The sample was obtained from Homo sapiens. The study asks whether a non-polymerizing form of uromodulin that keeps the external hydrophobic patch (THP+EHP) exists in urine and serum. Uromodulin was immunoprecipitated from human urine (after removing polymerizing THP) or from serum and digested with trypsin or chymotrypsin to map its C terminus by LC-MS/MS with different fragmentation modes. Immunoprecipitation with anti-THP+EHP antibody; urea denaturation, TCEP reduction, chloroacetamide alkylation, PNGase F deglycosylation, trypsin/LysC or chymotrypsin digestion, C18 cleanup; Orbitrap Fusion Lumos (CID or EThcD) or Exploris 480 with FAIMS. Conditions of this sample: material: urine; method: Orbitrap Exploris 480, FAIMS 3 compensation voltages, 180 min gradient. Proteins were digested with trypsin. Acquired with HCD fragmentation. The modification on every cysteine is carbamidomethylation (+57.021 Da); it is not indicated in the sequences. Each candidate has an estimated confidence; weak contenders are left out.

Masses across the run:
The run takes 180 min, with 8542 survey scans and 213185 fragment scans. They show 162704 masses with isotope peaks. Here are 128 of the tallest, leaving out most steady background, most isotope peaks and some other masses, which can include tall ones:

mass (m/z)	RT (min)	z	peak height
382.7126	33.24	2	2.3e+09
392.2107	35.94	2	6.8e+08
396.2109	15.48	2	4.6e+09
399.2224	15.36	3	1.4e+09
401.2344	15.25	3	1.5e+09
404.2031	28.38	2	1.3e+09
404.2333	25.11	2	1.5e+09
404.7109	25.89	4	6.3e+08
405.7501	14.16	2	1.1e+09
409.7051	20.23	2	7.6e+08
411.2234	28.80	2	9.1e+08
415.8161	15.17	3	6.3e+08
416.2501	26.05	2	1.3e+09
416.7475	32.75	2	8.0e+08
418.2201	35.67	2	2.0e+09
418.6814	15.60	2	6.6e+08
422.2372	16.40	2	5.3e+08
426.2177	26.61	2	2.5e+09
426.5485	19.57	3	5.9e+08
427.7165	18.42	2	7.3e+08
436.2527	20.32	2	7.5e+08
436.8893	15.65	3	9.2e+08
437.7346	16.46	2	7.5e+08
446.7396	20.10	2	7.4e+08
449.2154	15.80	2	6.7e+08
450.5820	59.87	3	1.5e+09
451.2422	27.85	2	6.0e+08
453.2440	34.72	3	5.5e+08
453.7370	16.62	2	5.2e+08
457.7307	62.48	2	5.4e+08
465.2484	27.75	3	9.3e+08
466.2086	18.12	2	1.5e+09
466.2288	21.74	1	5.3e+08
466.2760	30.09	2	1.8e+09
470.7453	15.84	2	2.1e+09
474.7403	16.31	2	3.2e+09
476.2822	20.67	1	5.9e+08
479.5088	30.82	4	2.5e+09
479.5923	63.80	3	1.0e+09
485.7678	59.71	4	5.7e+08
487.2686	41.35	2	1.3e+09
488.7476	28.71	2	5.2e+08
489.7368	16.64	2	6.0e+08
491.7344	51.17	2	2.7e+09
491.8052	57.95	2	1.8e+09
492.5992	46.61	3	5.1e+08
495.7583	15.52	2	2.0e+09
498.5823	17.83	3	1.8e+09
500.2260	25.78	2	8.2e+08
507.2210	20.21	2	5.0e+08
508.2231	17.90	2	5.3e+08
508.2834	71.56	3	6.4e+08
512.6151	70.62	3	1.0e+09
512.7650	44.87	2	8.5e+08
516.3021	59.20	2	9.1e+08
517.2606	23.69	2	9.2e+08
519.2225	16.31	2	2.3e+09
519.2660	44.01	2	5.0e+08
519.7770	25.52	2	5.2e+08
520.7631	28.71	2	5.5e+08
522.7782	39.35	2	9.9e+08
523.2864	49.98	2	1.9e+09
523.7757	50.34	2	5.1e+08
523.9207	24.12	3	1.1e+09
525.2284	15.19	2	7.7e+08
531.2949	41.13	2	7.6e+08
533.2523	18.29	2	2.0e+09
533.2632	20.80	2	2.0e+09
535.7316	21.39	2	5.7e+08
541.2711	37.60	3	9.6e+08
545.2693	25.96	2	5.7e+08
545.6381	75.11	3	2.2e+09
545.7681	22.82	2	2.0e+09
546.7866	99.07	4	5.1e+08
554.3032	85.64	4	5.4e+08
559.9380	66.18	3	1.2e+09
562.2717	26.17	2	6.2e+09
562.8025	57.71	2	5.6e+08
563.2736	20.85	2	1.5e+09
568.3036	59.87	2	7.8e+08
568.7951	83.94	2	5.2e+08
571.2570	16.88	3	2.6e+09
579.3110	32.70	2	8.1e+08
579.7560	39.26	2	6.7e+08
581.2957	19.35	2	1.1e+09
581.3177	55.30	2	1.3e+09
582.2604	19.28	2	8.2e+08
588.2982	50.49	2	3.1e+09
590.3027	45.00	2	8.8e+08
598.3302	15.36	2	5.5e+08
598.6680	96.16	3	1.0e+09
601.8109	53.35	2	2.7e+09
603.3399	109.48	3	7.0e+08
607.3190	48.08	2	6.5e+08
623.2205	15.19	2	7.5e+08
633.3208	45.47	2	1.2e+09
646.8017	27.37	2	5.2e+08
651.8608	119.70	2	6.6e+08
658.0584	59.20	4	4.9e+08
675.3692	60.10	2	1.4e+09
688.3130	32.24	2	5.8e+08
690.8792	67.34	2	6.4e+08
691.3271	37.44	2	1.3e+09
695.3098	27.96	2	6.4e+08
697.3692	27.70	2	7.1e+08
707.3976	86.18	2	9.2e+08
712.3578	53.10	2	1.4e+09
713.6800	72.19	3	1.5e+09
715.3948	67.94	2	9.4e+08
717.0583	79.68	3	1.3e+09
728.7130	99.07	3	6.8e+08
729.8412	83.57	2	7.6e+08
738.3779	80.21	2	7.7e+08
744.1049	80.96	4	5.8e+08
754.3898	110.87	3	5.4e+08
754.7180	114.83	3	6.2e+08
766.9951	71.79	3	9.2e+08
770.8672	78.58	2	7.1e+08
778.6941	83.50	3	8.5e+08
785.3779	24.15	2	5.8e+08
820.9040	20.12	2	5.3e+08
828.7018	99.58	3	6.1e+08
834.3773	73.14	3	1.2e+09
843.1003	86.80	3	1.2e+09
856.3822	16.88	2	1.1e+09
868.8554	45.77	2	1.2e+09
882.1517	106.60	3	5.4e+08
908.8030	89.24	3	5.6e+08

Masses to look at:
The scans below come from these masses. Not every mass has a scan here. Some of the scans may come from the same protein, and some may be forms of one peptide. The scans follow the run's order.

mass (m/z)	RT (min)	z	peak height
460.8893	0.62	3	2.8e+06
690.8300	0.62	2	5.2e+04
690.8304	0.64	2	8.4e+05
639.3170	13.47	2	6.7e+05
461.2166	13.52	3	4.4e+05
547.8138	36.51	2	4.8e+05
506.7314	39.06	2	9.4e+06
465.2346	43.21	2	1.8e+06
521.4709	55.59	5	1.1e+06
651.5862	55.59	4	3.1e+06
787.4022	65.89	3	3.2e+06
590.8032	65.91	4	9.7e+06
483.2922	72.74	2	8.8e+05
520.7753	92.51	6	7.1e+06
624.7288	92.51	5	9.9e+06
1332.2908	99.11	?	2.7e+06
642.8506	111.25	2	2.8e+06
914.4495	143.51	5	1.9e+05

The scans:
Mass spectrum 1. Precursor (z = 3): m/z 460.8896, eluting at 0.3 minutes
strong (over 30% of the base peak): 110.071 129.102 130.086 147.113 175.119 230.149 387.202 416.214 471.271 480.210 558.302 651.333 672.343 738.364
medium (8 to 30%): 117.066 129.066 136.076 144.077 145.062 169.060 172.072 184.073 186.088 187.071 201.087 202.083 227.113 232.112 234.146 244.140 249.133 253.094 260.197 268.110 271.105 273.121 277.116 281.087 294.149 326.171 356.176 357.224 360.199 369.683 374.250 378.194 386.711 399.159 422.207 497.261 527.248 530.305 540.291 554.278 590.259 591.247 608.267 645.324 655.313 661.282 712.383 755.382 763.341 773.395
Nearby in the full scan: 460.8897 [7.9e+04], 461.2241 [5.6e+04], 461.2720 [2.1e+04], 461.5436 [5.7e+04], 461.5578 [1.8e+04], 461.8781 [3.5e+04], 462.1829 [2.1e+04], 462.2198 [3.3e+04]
Rank 1: SRLNSNTQGEM[Oxidation]K
Conf.: secure
Source protein: Urokinase-type plasminogen activator (PLAU, P00749)
Assigned peaks: 129.102: y(1)-H2O, 130.086: y(1)-NH3, 147.113: y(1), 227.113: b(2)-NH3, 230.149: y(2)-CH4SO, 244.140: b(2), 294.149: y(2), 357.224: b(3), 378.194: b(7)-H2O++, 387.202: b(7)++, 416.214: y(4)-CH4SO, 471.271: b(4), 480.210: y(4), 530.305: a(5), 540.291: b(5)-H2O, 558.302: b(5), 590.259: y(5)-H2O, 591.247: y(5)-NH3, 608.267: y(5), 645.324: y(6)-CH4SO, 655.313: b(6)-NH3, 672.343: b(6), 755.382: b(7)-H2O, 773.395: b(7)

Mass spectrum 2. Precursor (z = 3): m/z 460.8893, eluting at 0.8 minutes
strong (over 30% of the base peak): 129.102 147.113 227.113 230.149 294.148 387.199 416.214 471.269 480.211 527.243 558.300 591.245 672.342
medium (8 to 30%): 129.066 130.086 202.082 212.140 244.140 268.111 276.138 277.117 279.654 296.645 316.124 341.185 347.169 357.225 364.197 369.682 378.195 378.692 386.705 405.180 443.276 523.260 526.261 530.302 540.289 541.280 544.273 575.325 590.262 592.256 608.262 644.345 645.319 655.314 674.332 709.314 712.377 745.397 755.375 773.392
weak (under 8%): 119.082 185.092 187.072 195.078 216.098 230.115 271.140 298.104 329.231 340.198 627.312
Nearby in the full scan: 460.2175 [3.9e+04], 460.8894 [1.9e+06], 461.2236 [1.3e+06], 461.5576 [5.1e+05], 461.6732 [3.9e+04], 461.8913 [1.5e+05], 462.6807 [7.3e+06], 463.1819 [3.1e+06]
The same precursor as scan 1. Recurring here: that scan's b(5), b(6), b(7), b(7)++, y(1), y(2), y(4) and y(5).
Rank 1: SRLNSNTQGEM[Oxidation]K
Conf.: secure
Source protein: Urokinase-type plasminogen activator (PLAU, P00749)
Assigned peaks: 129.102: y(1)-H2O, 130.086: y(1)-NH3, 147.113: y(1), 187.072: int GE, 202.082: int NS, 216.098: int NT, 227.113: b(2)-NH3, 230.115: int TQ, 230.149: y(2)-CH4SO, 244.140: b(2), 271.140: b(5)-NH3++, 276.138: y(2)-H2O, 277.117: y(2)-NH3, 279.654: b(5)++, 294.148: y(2), 316.124: int NSN, 329.231: a(3), 340.198: b(3)-NH3, 357.225: b(3), 378.195: b(7)-H2O++, 387.199: b(7)++, 405.180: y(3)-H2O, 416.214: y(4)-CH4SO, 443.276: a(4), 471.269: b(4), 480.211: y(4), 530.302: a(5), 540.289: b(5)-H2O, 541.280: b(5)-NH3, 544.273: y(5)-CH4SO, 558.300: b(5), 590.262: y(5)-H2O, 591.245: y(5)-NH3, 608.262: y(5), 644.345: a(6), 645.319: y(6)-CH4SO, 655.314: b(6)-NH3, 672.342: b(6), 709.314: y(6), 745.397: a(7), 755.375: b(7)-H2O, 773.392: b(7)

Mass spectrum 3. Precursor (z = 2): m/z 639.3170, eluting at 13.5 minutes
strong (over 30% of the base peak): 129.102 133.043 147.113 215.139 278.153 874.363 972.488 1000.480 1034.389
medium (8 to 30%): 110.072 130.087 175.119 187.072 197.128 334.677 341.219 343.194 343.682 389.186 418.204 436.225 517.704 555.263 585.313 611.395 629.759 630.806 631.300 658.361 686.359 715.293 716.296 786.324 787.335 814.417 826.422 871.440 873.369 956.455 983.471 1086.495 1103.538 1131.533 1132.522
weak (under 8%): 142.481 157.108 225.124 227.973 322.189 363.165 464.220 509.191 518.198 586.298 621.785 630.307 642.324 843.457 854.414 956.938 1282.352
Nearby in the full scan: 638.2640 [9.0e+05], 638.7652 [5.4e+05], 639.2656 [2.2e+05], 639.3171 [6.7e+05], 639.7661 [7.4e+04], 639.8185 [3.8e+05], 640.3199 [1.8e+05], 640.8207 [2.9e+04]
Rank 1: RLNSNTQGEMK
Conf.: secure
Source protein: Urokinase-type plasminogen activator (PLAU, P00749)
Assigned peaks: 129.102: y(1)-H2O, 130.087: y(1)-NH3, 147.113: y(1), 278.153: y(2), 334.677: b(6)-H2O++, 343.682: b(6)++, 389.186: y(3)-H2O, 436.225: b(8)++, 464.220: y(4), 585.313: b(5), 630.307: precursor-H2O++, 630.806: precursor-NH3++, 658.361: a(6), 686.359: b(6), 814.417: b(7), 854.414: b(8)-NH3, 871.440: b(8), 972.488: a(9), 983.471: b(9)-NH3, 1000.480: b(9), 1131.533: b(10)

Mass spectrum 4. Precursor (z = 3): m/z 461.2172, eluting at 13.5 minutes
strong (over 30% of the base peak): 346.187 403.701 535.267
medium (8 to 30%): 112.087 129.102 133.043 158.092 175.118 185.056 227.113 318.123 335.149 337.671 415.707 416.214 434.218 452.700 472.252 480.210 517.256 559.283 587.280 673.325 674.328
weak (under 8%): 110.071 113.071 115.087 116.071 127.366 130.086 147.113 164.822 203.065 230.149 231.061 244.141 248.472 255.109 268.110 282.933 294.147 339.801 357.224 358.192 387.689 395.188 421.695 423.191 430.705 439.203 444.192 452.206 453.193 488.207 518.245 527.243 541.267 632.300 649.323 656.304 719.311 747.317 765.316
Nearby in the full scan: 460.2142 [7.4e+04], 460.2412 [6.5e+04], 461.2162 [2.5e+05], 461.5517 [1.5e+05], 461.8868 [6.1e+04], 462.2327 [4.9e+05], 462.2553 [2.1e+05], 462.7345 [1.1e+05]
Against scan 1, the neutral mass is about 0.98 Da heavier. The peaks in common include scan 1's b(2), b(3), y(1), y(2) and y(4). Shifted by that mass, divided by the ion's charge: that scan's b(4) to 472.252, b(5) to 559.283, b(6) to 673.325, b(7)++ to 387.689.
Rank 1: SRLN[Deamidated]SNTQGEM[Oxidation]K
Conf.: secure
Source protein: Urokinase-type plasminogen activator (PLAU, P00749)
Assigned peaks: 112.087: immonium R-NH3, 129.102: y(1)-H2O, 130.086: y(1)-NH3, 147.113: y(1), 227.113: b(2)-NH3, 230.149: y(2)-CH4SO, 244.141: b(2), 294.147: y(2), 357.224: b(3), 387.689: b(7)++, 416.214: y(4)-CH4SO, 423.191: y(3), 472.252: b(4), 480.210: y(4), 541.267: b(5)-H2O, 559.283: b(5), 656.304: b(6)-NH3, 673.325: b(6)

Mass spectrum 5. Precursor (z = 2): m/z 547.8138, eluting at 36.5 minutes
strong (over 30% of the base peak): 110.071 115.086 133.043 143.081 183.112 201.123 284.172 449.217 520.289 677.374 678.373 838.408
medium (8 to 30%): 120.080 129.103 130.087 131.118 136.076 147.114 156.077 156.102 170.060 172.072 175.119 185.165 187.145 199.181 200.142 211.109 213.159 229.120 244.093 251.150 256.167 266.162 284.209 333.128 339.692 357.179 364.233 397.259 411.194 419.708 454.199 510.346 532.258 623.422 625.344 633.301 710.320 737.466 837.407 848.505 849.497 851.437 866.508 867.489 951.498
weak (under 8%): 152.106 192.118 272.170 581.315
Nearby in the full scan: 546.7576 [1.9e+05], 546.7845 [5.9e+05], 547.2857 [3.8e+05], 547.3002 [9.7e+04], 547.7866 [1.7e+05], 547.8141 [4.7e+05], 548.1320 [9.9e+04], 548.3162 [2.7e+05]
Rank 1: EVENLILHK
Conf.: secure
Source protein: Urokinase-type plasminogen activator (PLAU, P00749)
Assigned peaks: 110.071: immonium H, 129.103: y(1)-H2O, 130.087: y(1)-NH3, 147.114: y(1), 201.123: a(2), 211.109: b(2)-H2O, 229.120: b(2), 266.162: y(2)-H2O, 284.172: y(2), 357.179: int ENL, 364.233: int ILH, 397.259: y(3), 454.199: b(4)-H2O, 510.346: y(4), 623.422: y(5), 737.466: y(6), 848.505: y(7)-H2O, 849.497: y(7)-NH3, 866.508: y(7)

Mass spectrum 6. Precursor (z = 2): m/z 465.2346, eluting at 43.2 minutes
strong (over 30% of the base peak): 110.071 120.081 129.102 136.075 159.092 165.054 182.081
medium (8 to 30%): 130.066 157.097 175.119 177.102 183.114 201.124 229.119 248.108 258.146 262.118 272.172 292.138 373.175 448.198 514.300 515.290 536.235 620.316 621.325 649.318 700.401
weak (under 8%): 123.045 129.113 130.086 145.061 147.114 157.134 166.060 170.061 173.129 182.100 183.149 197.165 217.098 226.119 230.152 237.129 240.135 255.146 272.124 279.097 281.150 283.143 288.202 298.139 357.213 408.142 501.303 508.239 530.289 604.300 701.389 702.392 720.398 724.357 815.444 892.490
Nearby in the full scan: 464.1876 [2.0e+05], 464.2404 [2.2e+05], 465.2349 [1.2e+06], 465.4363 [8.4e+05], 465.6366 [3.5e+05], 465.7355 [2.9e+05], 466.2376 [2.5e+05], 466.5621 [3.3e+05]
Rank 1: KEDYIVY
Conf.: probable
Source protein: Urokinase-type plasminogen activator (PLAU, P00749)
Assigned peaks: 136.075: immonium Y, 182.081: y(1), 230.152: a(2), 240.135: b(2)-H2O, 258.146: b(2), 281.150: y(2), 373.175: b(3), 408.142: int EDY, 508.239: a(4), 536.235: b(4), 621.325: a(5), 649.318: b(5)

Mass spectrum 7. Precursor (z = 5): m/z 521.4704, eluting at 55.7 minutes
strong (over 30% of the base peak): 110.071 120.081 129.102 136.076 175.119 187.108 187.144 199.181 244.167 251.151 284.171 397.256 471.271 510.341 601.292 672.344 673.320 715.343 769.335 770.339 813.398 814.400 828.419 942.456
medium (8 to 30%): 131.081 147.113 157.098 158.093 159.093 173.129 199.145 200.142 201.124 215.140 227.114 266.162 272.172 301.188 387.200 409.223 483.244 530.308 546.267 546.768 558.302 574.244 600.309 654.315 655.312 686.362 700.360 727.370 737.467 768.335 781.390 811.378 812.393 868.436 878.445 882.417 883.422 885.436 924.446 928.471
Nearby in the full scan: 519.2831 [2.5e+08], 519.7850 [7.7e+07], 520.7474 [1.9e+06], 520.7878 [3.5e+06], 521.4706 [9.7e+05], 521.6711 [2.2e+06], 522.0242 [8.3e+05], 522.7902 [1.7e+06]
Against scan 1, this peptide measures about 1222.67 Da heavier. Recurring here: that scan's b(4), b(5), b(6), b(7)++ and y(1).
Rank 1: SRLNSNTQGEM[Oxidation]KFEVENLILHK
Conf.: probable
Source protein: Urokinase-type plasminogen activator (PLAU, P00749)
Assigned peaks: 110.071: immonium H, 120.081: immonium F, 129.102: y(1)-H2O, 147.113: y(1), 227.114: b(2)-NH3, 266.162: y(2)-H2O, 284.171: y(2), 387.200: b(7)++, 397.256: y(3), 471.271: b(4), 510.341: y(4), 530.308: a(5), 558.302: b(5), 655.312: b(6)-NH3, 672.344: b(6), 673.320: b(12)-NH3++, 737.467: y(6), 811.378: b(14)-NH3++

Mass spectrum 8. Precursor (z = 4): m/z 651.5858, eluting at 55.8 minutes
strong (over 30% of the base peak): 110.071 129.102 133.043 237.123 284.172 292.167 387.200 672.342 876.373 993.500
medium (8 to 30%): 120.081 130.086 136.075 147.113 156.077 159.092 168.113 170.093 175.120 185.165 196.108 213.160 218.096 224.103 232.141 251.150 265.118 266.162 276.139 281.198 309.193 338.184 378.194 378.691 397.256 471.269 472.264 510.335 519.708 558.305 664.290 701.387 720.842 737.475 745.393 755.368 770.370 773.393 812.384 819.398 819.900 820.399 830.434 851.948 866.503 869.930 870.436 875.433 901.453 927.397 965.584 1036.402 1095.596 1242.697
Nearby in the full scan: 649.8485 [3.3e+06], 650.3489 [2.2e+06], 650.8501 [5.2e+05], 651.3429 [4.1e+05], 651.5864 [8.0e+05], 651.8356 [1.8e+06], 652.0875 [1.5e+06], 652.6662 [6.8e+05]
The same neutral mass as scan 7, in a different charge state and at about the same time. Recurring here: scan 7's b(5), b(6), b(7)++, y(1), y(2), y(3), y(4) and y(6).
Rank 1: SRLNSNTQGEM[Oxidation]KFEVENLILHK
Conf.: secure
Source protein: Urokinase-type plasminogen activator (PLAU, P00749)
Assigned peaks: 110.071: immonium H, 120.081: immonium F, 129.102: y(1)-H2O, 130.086: y(1)-NH3, 147.113: y(1), 266.162: y(2)-H2O, 284.172: y(2), 378.194: b(7)-H2O++, 378.691: b(7)-NH3++, 387.200: b(7)++, 397.256: y(3), 471.269: b(4), 510.335: y(4), 558.305: b(5), 672.342: b(6), 737.475: y(6), 745.393: a(7), 755.368: b(13)++, 773.393: b(7), 851.948: y(14)++, 866.503: y(7), 901.453: b(8), 965.584: y(8)

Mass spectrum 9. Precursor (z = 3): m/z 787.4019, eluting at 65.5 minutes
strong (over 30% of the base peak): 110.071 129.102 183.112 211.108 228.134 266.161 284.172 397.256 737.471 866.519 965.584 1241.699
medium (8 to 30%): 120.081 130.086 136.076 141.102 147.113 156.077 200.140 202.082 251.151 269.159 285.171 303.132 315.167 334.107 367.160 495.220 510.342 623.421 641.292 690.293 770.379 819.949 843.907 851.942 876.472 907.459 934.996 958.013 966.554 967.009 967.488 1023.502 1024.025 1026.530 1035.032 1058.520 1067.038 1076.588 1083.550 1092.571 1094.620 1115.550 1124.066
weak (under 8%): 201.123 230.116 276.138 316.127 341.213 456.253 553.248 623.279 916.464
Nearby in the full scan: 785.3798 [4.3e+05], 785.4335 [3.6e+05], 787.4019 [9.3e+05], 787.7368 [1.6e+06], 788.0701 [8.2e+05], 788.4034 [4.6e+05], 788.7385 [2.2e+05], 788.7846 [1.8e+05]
Relative to scan 8, the neutral mass is about 243.13 Da lighter. The peaks in common include scan 8's y(1), y(2), y(3), y(4), y(6), y(7), y(8) and y(14)++. Moved by the same mass: that scan's b(4) to 228.134 (b(2) here), b(5) to 315.167 (b(3) here).
Rank 1: LNSNTQGEM[Oxidation]KFEVENLILHK
Conf.: secure
Source protein: Urokinase-type plasminogen activator (PLAU, P00749)
Assigned peaks: 110.071: immonium H, 120.081: immonium F, 129.102: y(1)-H2O, 130.086: y(1)-NH3, 147.113: y(1), 200.140: a(2), 202.082: int NS, 211.108: b(2)-NH3, 228.134: b(2), 230.116: int TQ, 251.151: int LH, 266.161: y(2)-H2O, 276.138: int M[Oxidation]K, 284.172: y(2), 303.132: int SNT, 315.167: b(3), 316.127: int NSN, 334.107: int GEM[Oxidation], 397.256: y(3), 510.342: y(4), 623.421: y(5), 641.292: b(6)-NH3, 737.471: y(6), 819.949: y(14)-CH4SO++, 851.942: y(14)++, 866.519: y(7), 907.459: y(15)-NH3++, 965.584: y(8), 1023.502: y(17)++, 1035.032: y(18)-CH4SO++, 1058.520: y(18)-NH3++, 1067.038: y(18)++, 1094.620: y(9), 1115.550: y(19)-NH3++, 1124.066: y(19)++, 1241.699: y(10)

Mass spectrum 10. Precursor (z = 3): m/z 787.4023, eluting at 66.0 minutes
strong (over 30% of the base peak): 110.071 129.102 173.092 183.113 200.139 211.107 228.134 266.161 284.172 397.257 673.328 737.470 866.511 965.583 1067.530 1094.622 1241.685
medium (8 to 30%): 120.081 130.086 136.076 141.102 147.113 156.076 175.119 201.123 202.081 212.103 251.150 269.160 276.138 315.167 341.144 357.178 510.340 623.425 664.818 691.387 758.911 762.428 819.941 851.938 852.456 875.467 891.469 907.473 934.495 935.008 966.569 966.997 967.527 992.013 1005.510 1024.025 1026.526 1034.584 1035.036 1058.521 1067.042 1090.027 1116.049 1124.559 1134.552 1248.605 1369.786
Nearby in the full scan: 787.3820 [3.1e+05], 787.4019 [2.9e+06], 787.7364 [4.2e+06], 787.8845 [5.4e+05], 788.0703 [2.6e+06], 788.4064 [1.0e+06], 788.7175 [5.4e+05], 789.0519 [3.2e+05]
Same precursor as scan 9. The peaks in common include that scan's y(5), y(6), y(7), y(8), y(9), y(10), y(14)++ and y(18)++.
Rank 1: LNSNTQGEM[Oxidation]KFEVENLILHK
Conf.: secure
Source protein: Urokinase-type plasminogen activator (PLAU, P00749)
Assigned peaks: 110.071: immonium H, 120.081: immonium F, 129.102: y(1)-H2O, 130.086: y(1)-NH3, 147.113: y(1), 200.139: a(2), 202.081: int NS, 211.107: b(2)-NH3, 228.134: b(2), 251.150: int LH, 266.161: y(2)-H2O, 276.138: int M[Oxidation]K, 284.172: y(2), 315.167: b(3), 357.178: int ENL, 397.257: y(3), 510.340: y(4), 623.425: y(5), 737.470: y(6), 758.911: y(12)++, 819.941: y(14)-CH4SO++, 851.938: y(14)++, 866.511: y(7), 907.473: y(15)-NH3++, 965.583: y(8), 1035.036: y(18)-CH4SO++, 1058.521: y(18)-NH3++, 1067.042: y(18)++, 1094.622: y(9), 1241.685: y(10), 1369.786: y(11)

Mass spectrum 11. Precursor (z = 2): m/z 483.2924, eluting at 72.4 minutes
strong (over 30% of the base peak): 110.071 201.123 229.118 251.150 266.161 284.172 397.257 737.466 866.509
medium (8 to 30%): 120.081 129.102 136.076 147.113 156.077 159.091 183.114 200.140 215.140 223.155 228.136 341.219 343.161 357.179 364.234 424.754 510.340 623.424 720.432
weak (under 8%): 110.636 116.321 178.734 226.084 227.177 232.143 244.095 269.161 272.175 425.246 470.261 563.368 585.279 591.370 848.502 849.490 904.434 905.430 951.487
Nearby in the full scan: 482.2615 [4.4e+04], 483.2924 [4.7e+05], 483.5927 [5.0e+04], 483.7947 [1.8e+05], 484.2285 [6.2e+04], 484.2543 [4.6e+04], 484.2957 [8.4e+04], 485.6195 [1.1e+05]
Compared with scan 5, this peptide measures about 129.04 Da lighter. Shared peaks include that scan's y(1), y(2), y(3), y(4), y(5), y(6) and y(7).
Rank 1: VENLILHK
Conf.: secure
Source protein: Urokinase-type plasminogen activator (PLAU, P00749)
Assigned peaks: 110.071: immonium H, 129.102: y(1)-H2O, 147.113: y(1), 200.140: int NL-CO, 201.123: a(2), 223.155: int LH-CO, 226.084: int EN-H2O, 227.177: int LI, 228.136: int NL, 229.118: b(2), 244.095: int EN, 251.150: int LH, 266.161: y(2)-H2O, 284.172: y(2), 341.219: int NLI, 343.161: b(3), 357.179: int ENL, 364.234: int ILH, 397.257: y(3), 424.754: y(7)-H2O++, 425.246: y(7)-NH3++, 470.261: int ENLI, 510.340: y(4), 623.424: y(5), 737.466: y(6), 848.502: y(7)-H2O, 849.490: y(7)-NH3, 866.509: y(7)

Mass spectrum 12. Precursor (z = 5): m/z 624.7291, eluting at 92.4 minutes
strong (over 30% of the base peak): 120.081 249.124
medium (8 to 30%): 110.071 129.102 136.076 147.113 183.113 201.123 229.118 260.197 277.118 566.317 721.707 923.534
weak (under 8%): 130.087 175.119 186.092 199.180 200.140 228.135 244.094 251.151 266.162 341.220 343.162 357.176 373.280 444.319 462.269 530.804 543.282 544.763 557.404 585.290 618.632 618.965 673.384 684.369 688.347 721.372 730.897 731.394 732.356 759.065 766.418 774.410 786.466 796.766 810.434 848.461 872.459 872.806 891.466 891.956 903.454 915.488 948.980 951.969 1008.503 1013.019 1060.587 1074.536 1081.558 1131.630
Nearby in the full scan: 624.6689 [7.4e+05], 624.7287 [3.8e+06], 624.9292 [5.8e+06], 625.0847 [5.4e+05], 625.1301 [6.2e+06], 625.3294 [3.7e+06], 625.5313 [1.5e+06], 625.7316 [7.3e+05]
Rank 1: FEVENLILHKDYSADTLAHHNDIALLK
Conf.: secure
Source protein: Urokinase-type plasminogen activator (PLAU, P00749)
Assigned peaks: 110.071: immonium H, 120.081: immonium F, 129.102: y(1)-H2O, 130.087: y(1)-NH3, 136.076: immonium Y, 147.113: y(1), 200.140: int NL-CO, 201.123: int EV-CO, 228.135: int NL, 229.118: int EV, 244.094: int EN, 249.124: a(2), 251.151: int LH, 260.197: y(2), 266.162: int HK, 277.118: b(2), 341.220: int NLI, 343.162: int VEN, 357.176: int ENL, 373.280: y(3), 444.319: y(4), 462.269: y(8)++, 530.804: y(9)++, 557.404: y(5), 566.317: y(10)++, 673.384: y(12)++, 721.372: y(19)+++, 721.707: y(19)+++ isotope, 730.897: y(13)++, 731.394: y(13)++ isotope, 732.356: b(6), 759.065: y(20)+++, 766.418: y(14)++, 786.466: y(7), 796.766: y(21)+++, 872.459: y(23)+++, 891.466: y(16)++, 915.488: y(24)+++, 923.534: y(8), 948.980: y(17)++, 1013.019: y(18)++, 1060.587: y(9), 1081.558: y(19)++, 1131.630: y(10)

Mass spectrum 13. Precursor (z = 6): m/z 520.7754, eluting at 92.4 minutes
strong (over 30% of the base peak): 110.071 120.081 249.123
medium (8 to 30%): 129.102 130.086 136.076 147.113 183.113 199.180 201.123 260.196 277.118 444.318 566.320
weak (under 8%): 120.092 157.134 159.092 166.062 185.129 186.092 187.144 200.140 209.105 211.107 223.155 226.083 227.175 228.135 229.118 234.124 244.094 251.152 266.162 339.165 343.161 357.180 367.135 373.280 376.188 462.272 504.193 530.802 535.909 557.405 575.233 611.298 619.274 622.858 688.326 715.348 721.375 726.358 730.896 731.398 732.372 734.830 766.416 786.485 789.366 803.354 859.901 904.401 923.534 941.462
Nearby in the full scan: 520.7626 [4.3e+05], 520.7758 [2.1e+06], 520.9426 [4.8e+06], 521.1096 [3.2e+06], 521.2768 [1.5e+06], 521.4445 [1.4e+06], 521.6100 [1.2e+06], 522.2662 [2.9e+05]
The same neutral mass as scan 12, at another charge and at about the same time. Recurring here: that scan's y(5), y(8), y(8)++, y(9)++, y(10)++, y(13)++, y(14)++ and y(19)+++.
Rank 1: FEVENLILHKDYSADTLAHHNDIALLK
Conf.: secure
Source protein: Urokinase-type plasminogen activator (PLAU, P00749)
Assigned peaks: 110.071: immonium H, 120.081: immonium F, 129.102: y(1)-H2O, 130.086: y(1)-NH3, 136.076: immonium Y, 147.113: y(1), 157.134: int LA-CO, 185.129: int LA, 187.144: y(3)++, 199.180: int LI-CO, 200.140: int NL-CO, 201.123: int EV-CO, 209.105: int AH, 211.107: int EV-H2O, 223.155: int LH-CO, 226.083: int EN-H2O, 227.175: int LI, 228.135: int NL, 229.118: int EV, 244.094: int EN, 249.123: a(2), 251.152: int LH, 260.196: y(2), 266.162: int HK, 277.118: b(2), 339.165: int ENL-H2O, 343.161: int VEN, 357.180: int ENL, 367.135: int HND, 373.280: y(3), 376.188: b(3), 444.318: y(4), 462.272: y(8)++, 504.193: int HHND, 530.802: y(9)++, 557.405: y(5), 566.320: y(10)++, 619.274: b(5), 622.858: y(11)++, 721.375: y(19)+++, 730.896: y(13)++, 731.398: y(13)++ isotope, 766.416: y(14)++, 786.485: y(7), 923.534: y(8)

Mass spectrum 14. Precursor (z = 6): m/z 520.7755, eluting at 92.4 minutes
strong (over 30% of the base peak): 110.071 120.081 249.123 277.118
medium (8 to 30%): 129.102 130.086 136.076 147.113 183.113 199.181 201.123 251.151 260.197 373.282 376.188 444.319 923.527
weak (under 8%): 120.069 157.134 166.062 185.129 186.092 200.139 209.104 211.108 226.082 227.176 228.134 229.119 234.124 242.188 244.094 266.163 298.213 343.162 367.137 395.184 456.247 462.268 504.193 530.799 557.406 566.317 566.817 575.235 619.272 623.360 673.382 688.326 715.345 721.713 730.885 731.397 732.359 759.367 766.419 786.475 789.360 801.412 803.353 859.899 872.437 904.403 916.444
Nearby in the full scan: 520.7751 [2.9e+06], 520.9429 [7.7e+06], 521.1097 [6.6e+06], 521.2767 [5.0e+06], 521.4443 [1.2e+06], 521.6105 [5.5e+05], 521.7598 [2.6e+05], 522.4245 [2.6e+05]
Same neutral mass as scan 12, at another charge and at about the same time. The peaks in common include scan 12's y(7), y(8), y(8)++, y(9)++, y(10)++, y(12)++, y(13)++ and y(14)++.
Rank 1: FEVENLILHKDYSADTLAHHNDIALLK
Conf.: secure
Source protein: Urokinase-type plasminogen activator (PLAU, P00749)
Assigned peaks: 110.071: immonium H, 120.081: immonium F, 129.102: y(1)-H2O, 130.086: y(1)-NH3, 136.076: immonium Y, 147.113: y(1), 157.134: int LA-CO, 185.129: int LA, 199.181: int LI-CO, 200.139: int NL-CO, 201.123: int EV-CO, 209.104: int AH, 211.108: int EV-H2O, 226.082: int EN-H2O, 227.176: int LI, 228.134: int NL, 229.119: int EV, 242.188: y(2)-H2O, 244.094: int EN, 249.123: a(2), 251.151: int LH, 260.197: y(2), 266.163: int HK, 277.118: b(2), 298.213: int IAL, 343.162: int VEN, 367.137: int HND, 373.282: y(3), 376.188: b(3), 444.319: y(4), 456.247: int VENL, 462.268: y(8)++, 504.193: int HHND, 530.799: y(9)++, 557.406: y(5), 566.317: y(10)++, 566.817: y(10)++ isotope, 619.272: b(5), 673.382: y(12)++, 730.885: y(13)++, 732.359: b(6), 766.419: y(14)++, 786.475: y(7), 801.412: y(15)-NH3++, 916.444: b(24)+++, 923.527: y(8)

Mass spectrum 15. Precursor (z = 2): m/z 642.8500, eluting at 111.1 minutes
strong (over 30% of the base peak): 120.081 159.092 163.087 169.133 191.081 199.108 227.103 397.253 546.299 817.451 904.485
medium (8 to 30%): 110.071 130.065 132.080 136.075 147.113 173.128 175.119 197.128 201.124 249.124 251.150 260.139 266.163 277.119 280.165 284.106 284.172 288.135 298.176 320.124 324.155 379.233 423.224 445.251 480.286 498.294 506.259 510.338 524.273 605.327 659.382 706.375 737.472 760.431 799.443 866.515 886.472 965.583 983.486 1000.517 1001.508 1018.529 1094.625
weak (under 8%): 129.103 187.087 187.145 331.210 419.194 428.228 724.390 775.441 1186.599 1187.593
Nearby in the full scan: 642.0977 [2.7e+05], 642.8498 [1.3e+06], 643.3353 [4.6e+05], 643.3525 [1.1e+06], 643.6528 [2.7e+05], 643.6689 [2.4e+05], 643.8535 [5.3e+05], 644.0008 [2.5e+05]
Compared with scan 5, this peptide measures about 190.07 Da heavier. The peaks in common include that scan's y(1), y(2), y(3), y(4), y(6) and y(7). Shifted by that mass: scan 5's b(2) to 419.194 (b(3) here).
Rank 1: [Carbamyl]-FEVENLILHK
Conf.: probable
Source protein: Urokinase-type plasminogen activator (PLAU, P00749)
Assigned peaks: 110.071: immonium H, 120.081: immonium F, 129.103: y(1)-H2O, 147.113: y(1), 163.087: a(1), 191.081: b(1), 266.163: y(2)-H2O, 284.172: y(2), 320.124: b(2), 397.253: y(3), 419.194: b(3), 510.338: y(4), 737.472: y(6), 866.515: y(7), 965.583: y(8), 1094.625: y(9)

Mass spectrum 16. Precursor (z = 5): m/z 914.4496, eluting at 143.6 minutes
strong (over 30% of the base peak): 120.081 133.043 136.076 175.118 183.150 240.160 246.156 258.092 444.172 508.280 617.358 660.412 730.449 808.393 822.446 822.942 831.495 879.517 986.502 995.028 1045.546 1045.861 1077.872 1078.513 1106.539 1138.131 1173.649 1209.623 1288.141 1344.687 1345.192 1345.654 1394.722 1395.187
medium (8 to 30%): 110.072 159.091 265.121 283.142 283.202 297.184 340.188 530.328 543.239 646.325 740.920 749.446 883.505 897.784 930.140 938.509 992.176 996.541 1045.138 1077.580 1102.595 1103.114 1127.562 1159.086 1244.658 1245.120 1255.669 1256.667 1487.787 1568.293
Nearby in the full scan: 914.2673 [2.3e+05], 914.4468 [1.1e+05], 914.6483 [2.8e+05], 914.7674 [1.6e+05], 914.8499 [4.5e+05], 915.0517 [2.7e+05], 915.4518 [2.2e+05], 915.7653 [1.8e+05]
Rank 1: GGSVTYVCGGSLISPCWVISATHCFIDYPKKEDYIVYLGR
Conf.: probable
Source protein: Urokinase-type plasminogen activator (PLAU, P00749)
Assigned peaks: 110.072: immonium H, 120.081: immonium F, 133.043: immonium C(cam), 136.076: immonium Y, 159.091: immonium W, 175.118: y(1), 283.142: b(4)-H2O, 444.172: int PCW, 508.280: y(4), 543.239: int PCWV, 646.325: b(7)-H2O, 740.920: y(12)++, 822.446: y(13)++, 822.942: y(13)++ isotope, 883.505: y(7), 1106.539: y(27)+++, 1127.562: y(9), 1255.669: y(10), 1256.667: y(10) isotope, 1288.141: y(21)++, 1344.687: y(22)++, 1345.192: y(22)++ isotope

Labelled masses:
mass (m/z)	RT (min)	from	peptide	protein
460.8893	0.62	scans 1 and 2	SRLNSNTQGEM[Oxidation]K	PLAU
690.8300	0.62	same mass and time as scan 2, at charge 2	SRLNSNTQGEM[Oxidation]K	PLAU
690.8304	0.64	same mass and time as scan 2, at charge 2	SRLNSNTQGEM[Oxidation]K	PLAU
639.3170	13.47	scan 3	RLNSNTQGEMK	PLAU
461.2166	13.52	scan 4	SRLN[Deamidated]SNTQGEM[Oxidation]K	PLAU
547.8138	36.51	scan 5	EVENLILHK	PLAU
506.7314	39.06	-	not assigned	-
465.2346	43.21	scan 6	KEDYIVY	PLAU
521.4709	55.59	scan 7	SRLNSNTQGEM[Oxidation]KFEVENLILHK	PLAU
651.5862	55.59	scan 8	SRLNSNTQGEM[Oxidation]KFEVENLILHK	PLAU
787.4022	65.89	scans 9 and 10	LNSNTQGEM[Oxidation]KFEVENLILHK	PLAU
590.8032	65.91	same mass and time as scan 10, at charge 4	LNSNTQGEM[Oxidation]KFEVENLILHK	PLAU
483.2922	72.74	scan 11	VENLILHK	PLAU
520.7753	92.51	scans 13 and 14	FEVENLILHKDYSADTLAHHNDIALLK	PLAU
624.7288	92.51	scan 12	FEVENLILHKDYSADTLAHHNDIALLK	PLAU
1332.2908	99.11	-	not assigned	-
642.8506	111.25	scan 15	[Carbamyl]-FEVENLILHK	PLAU
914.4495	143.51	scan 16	GGSVTYVCGGSLISPCWVISATHCFIDYPKKEDYIVYLGR	PLAU

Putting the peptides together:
- Scans 1, 2, 3, 4, 5, 6, 7, 8, 9, 10, 11, 12, 13, 14, 15 and 16: 10 peptides of Urokinase-type plasminogen activator (PLAU, P00749). These scans cover residues 202-280 of its 431 residues.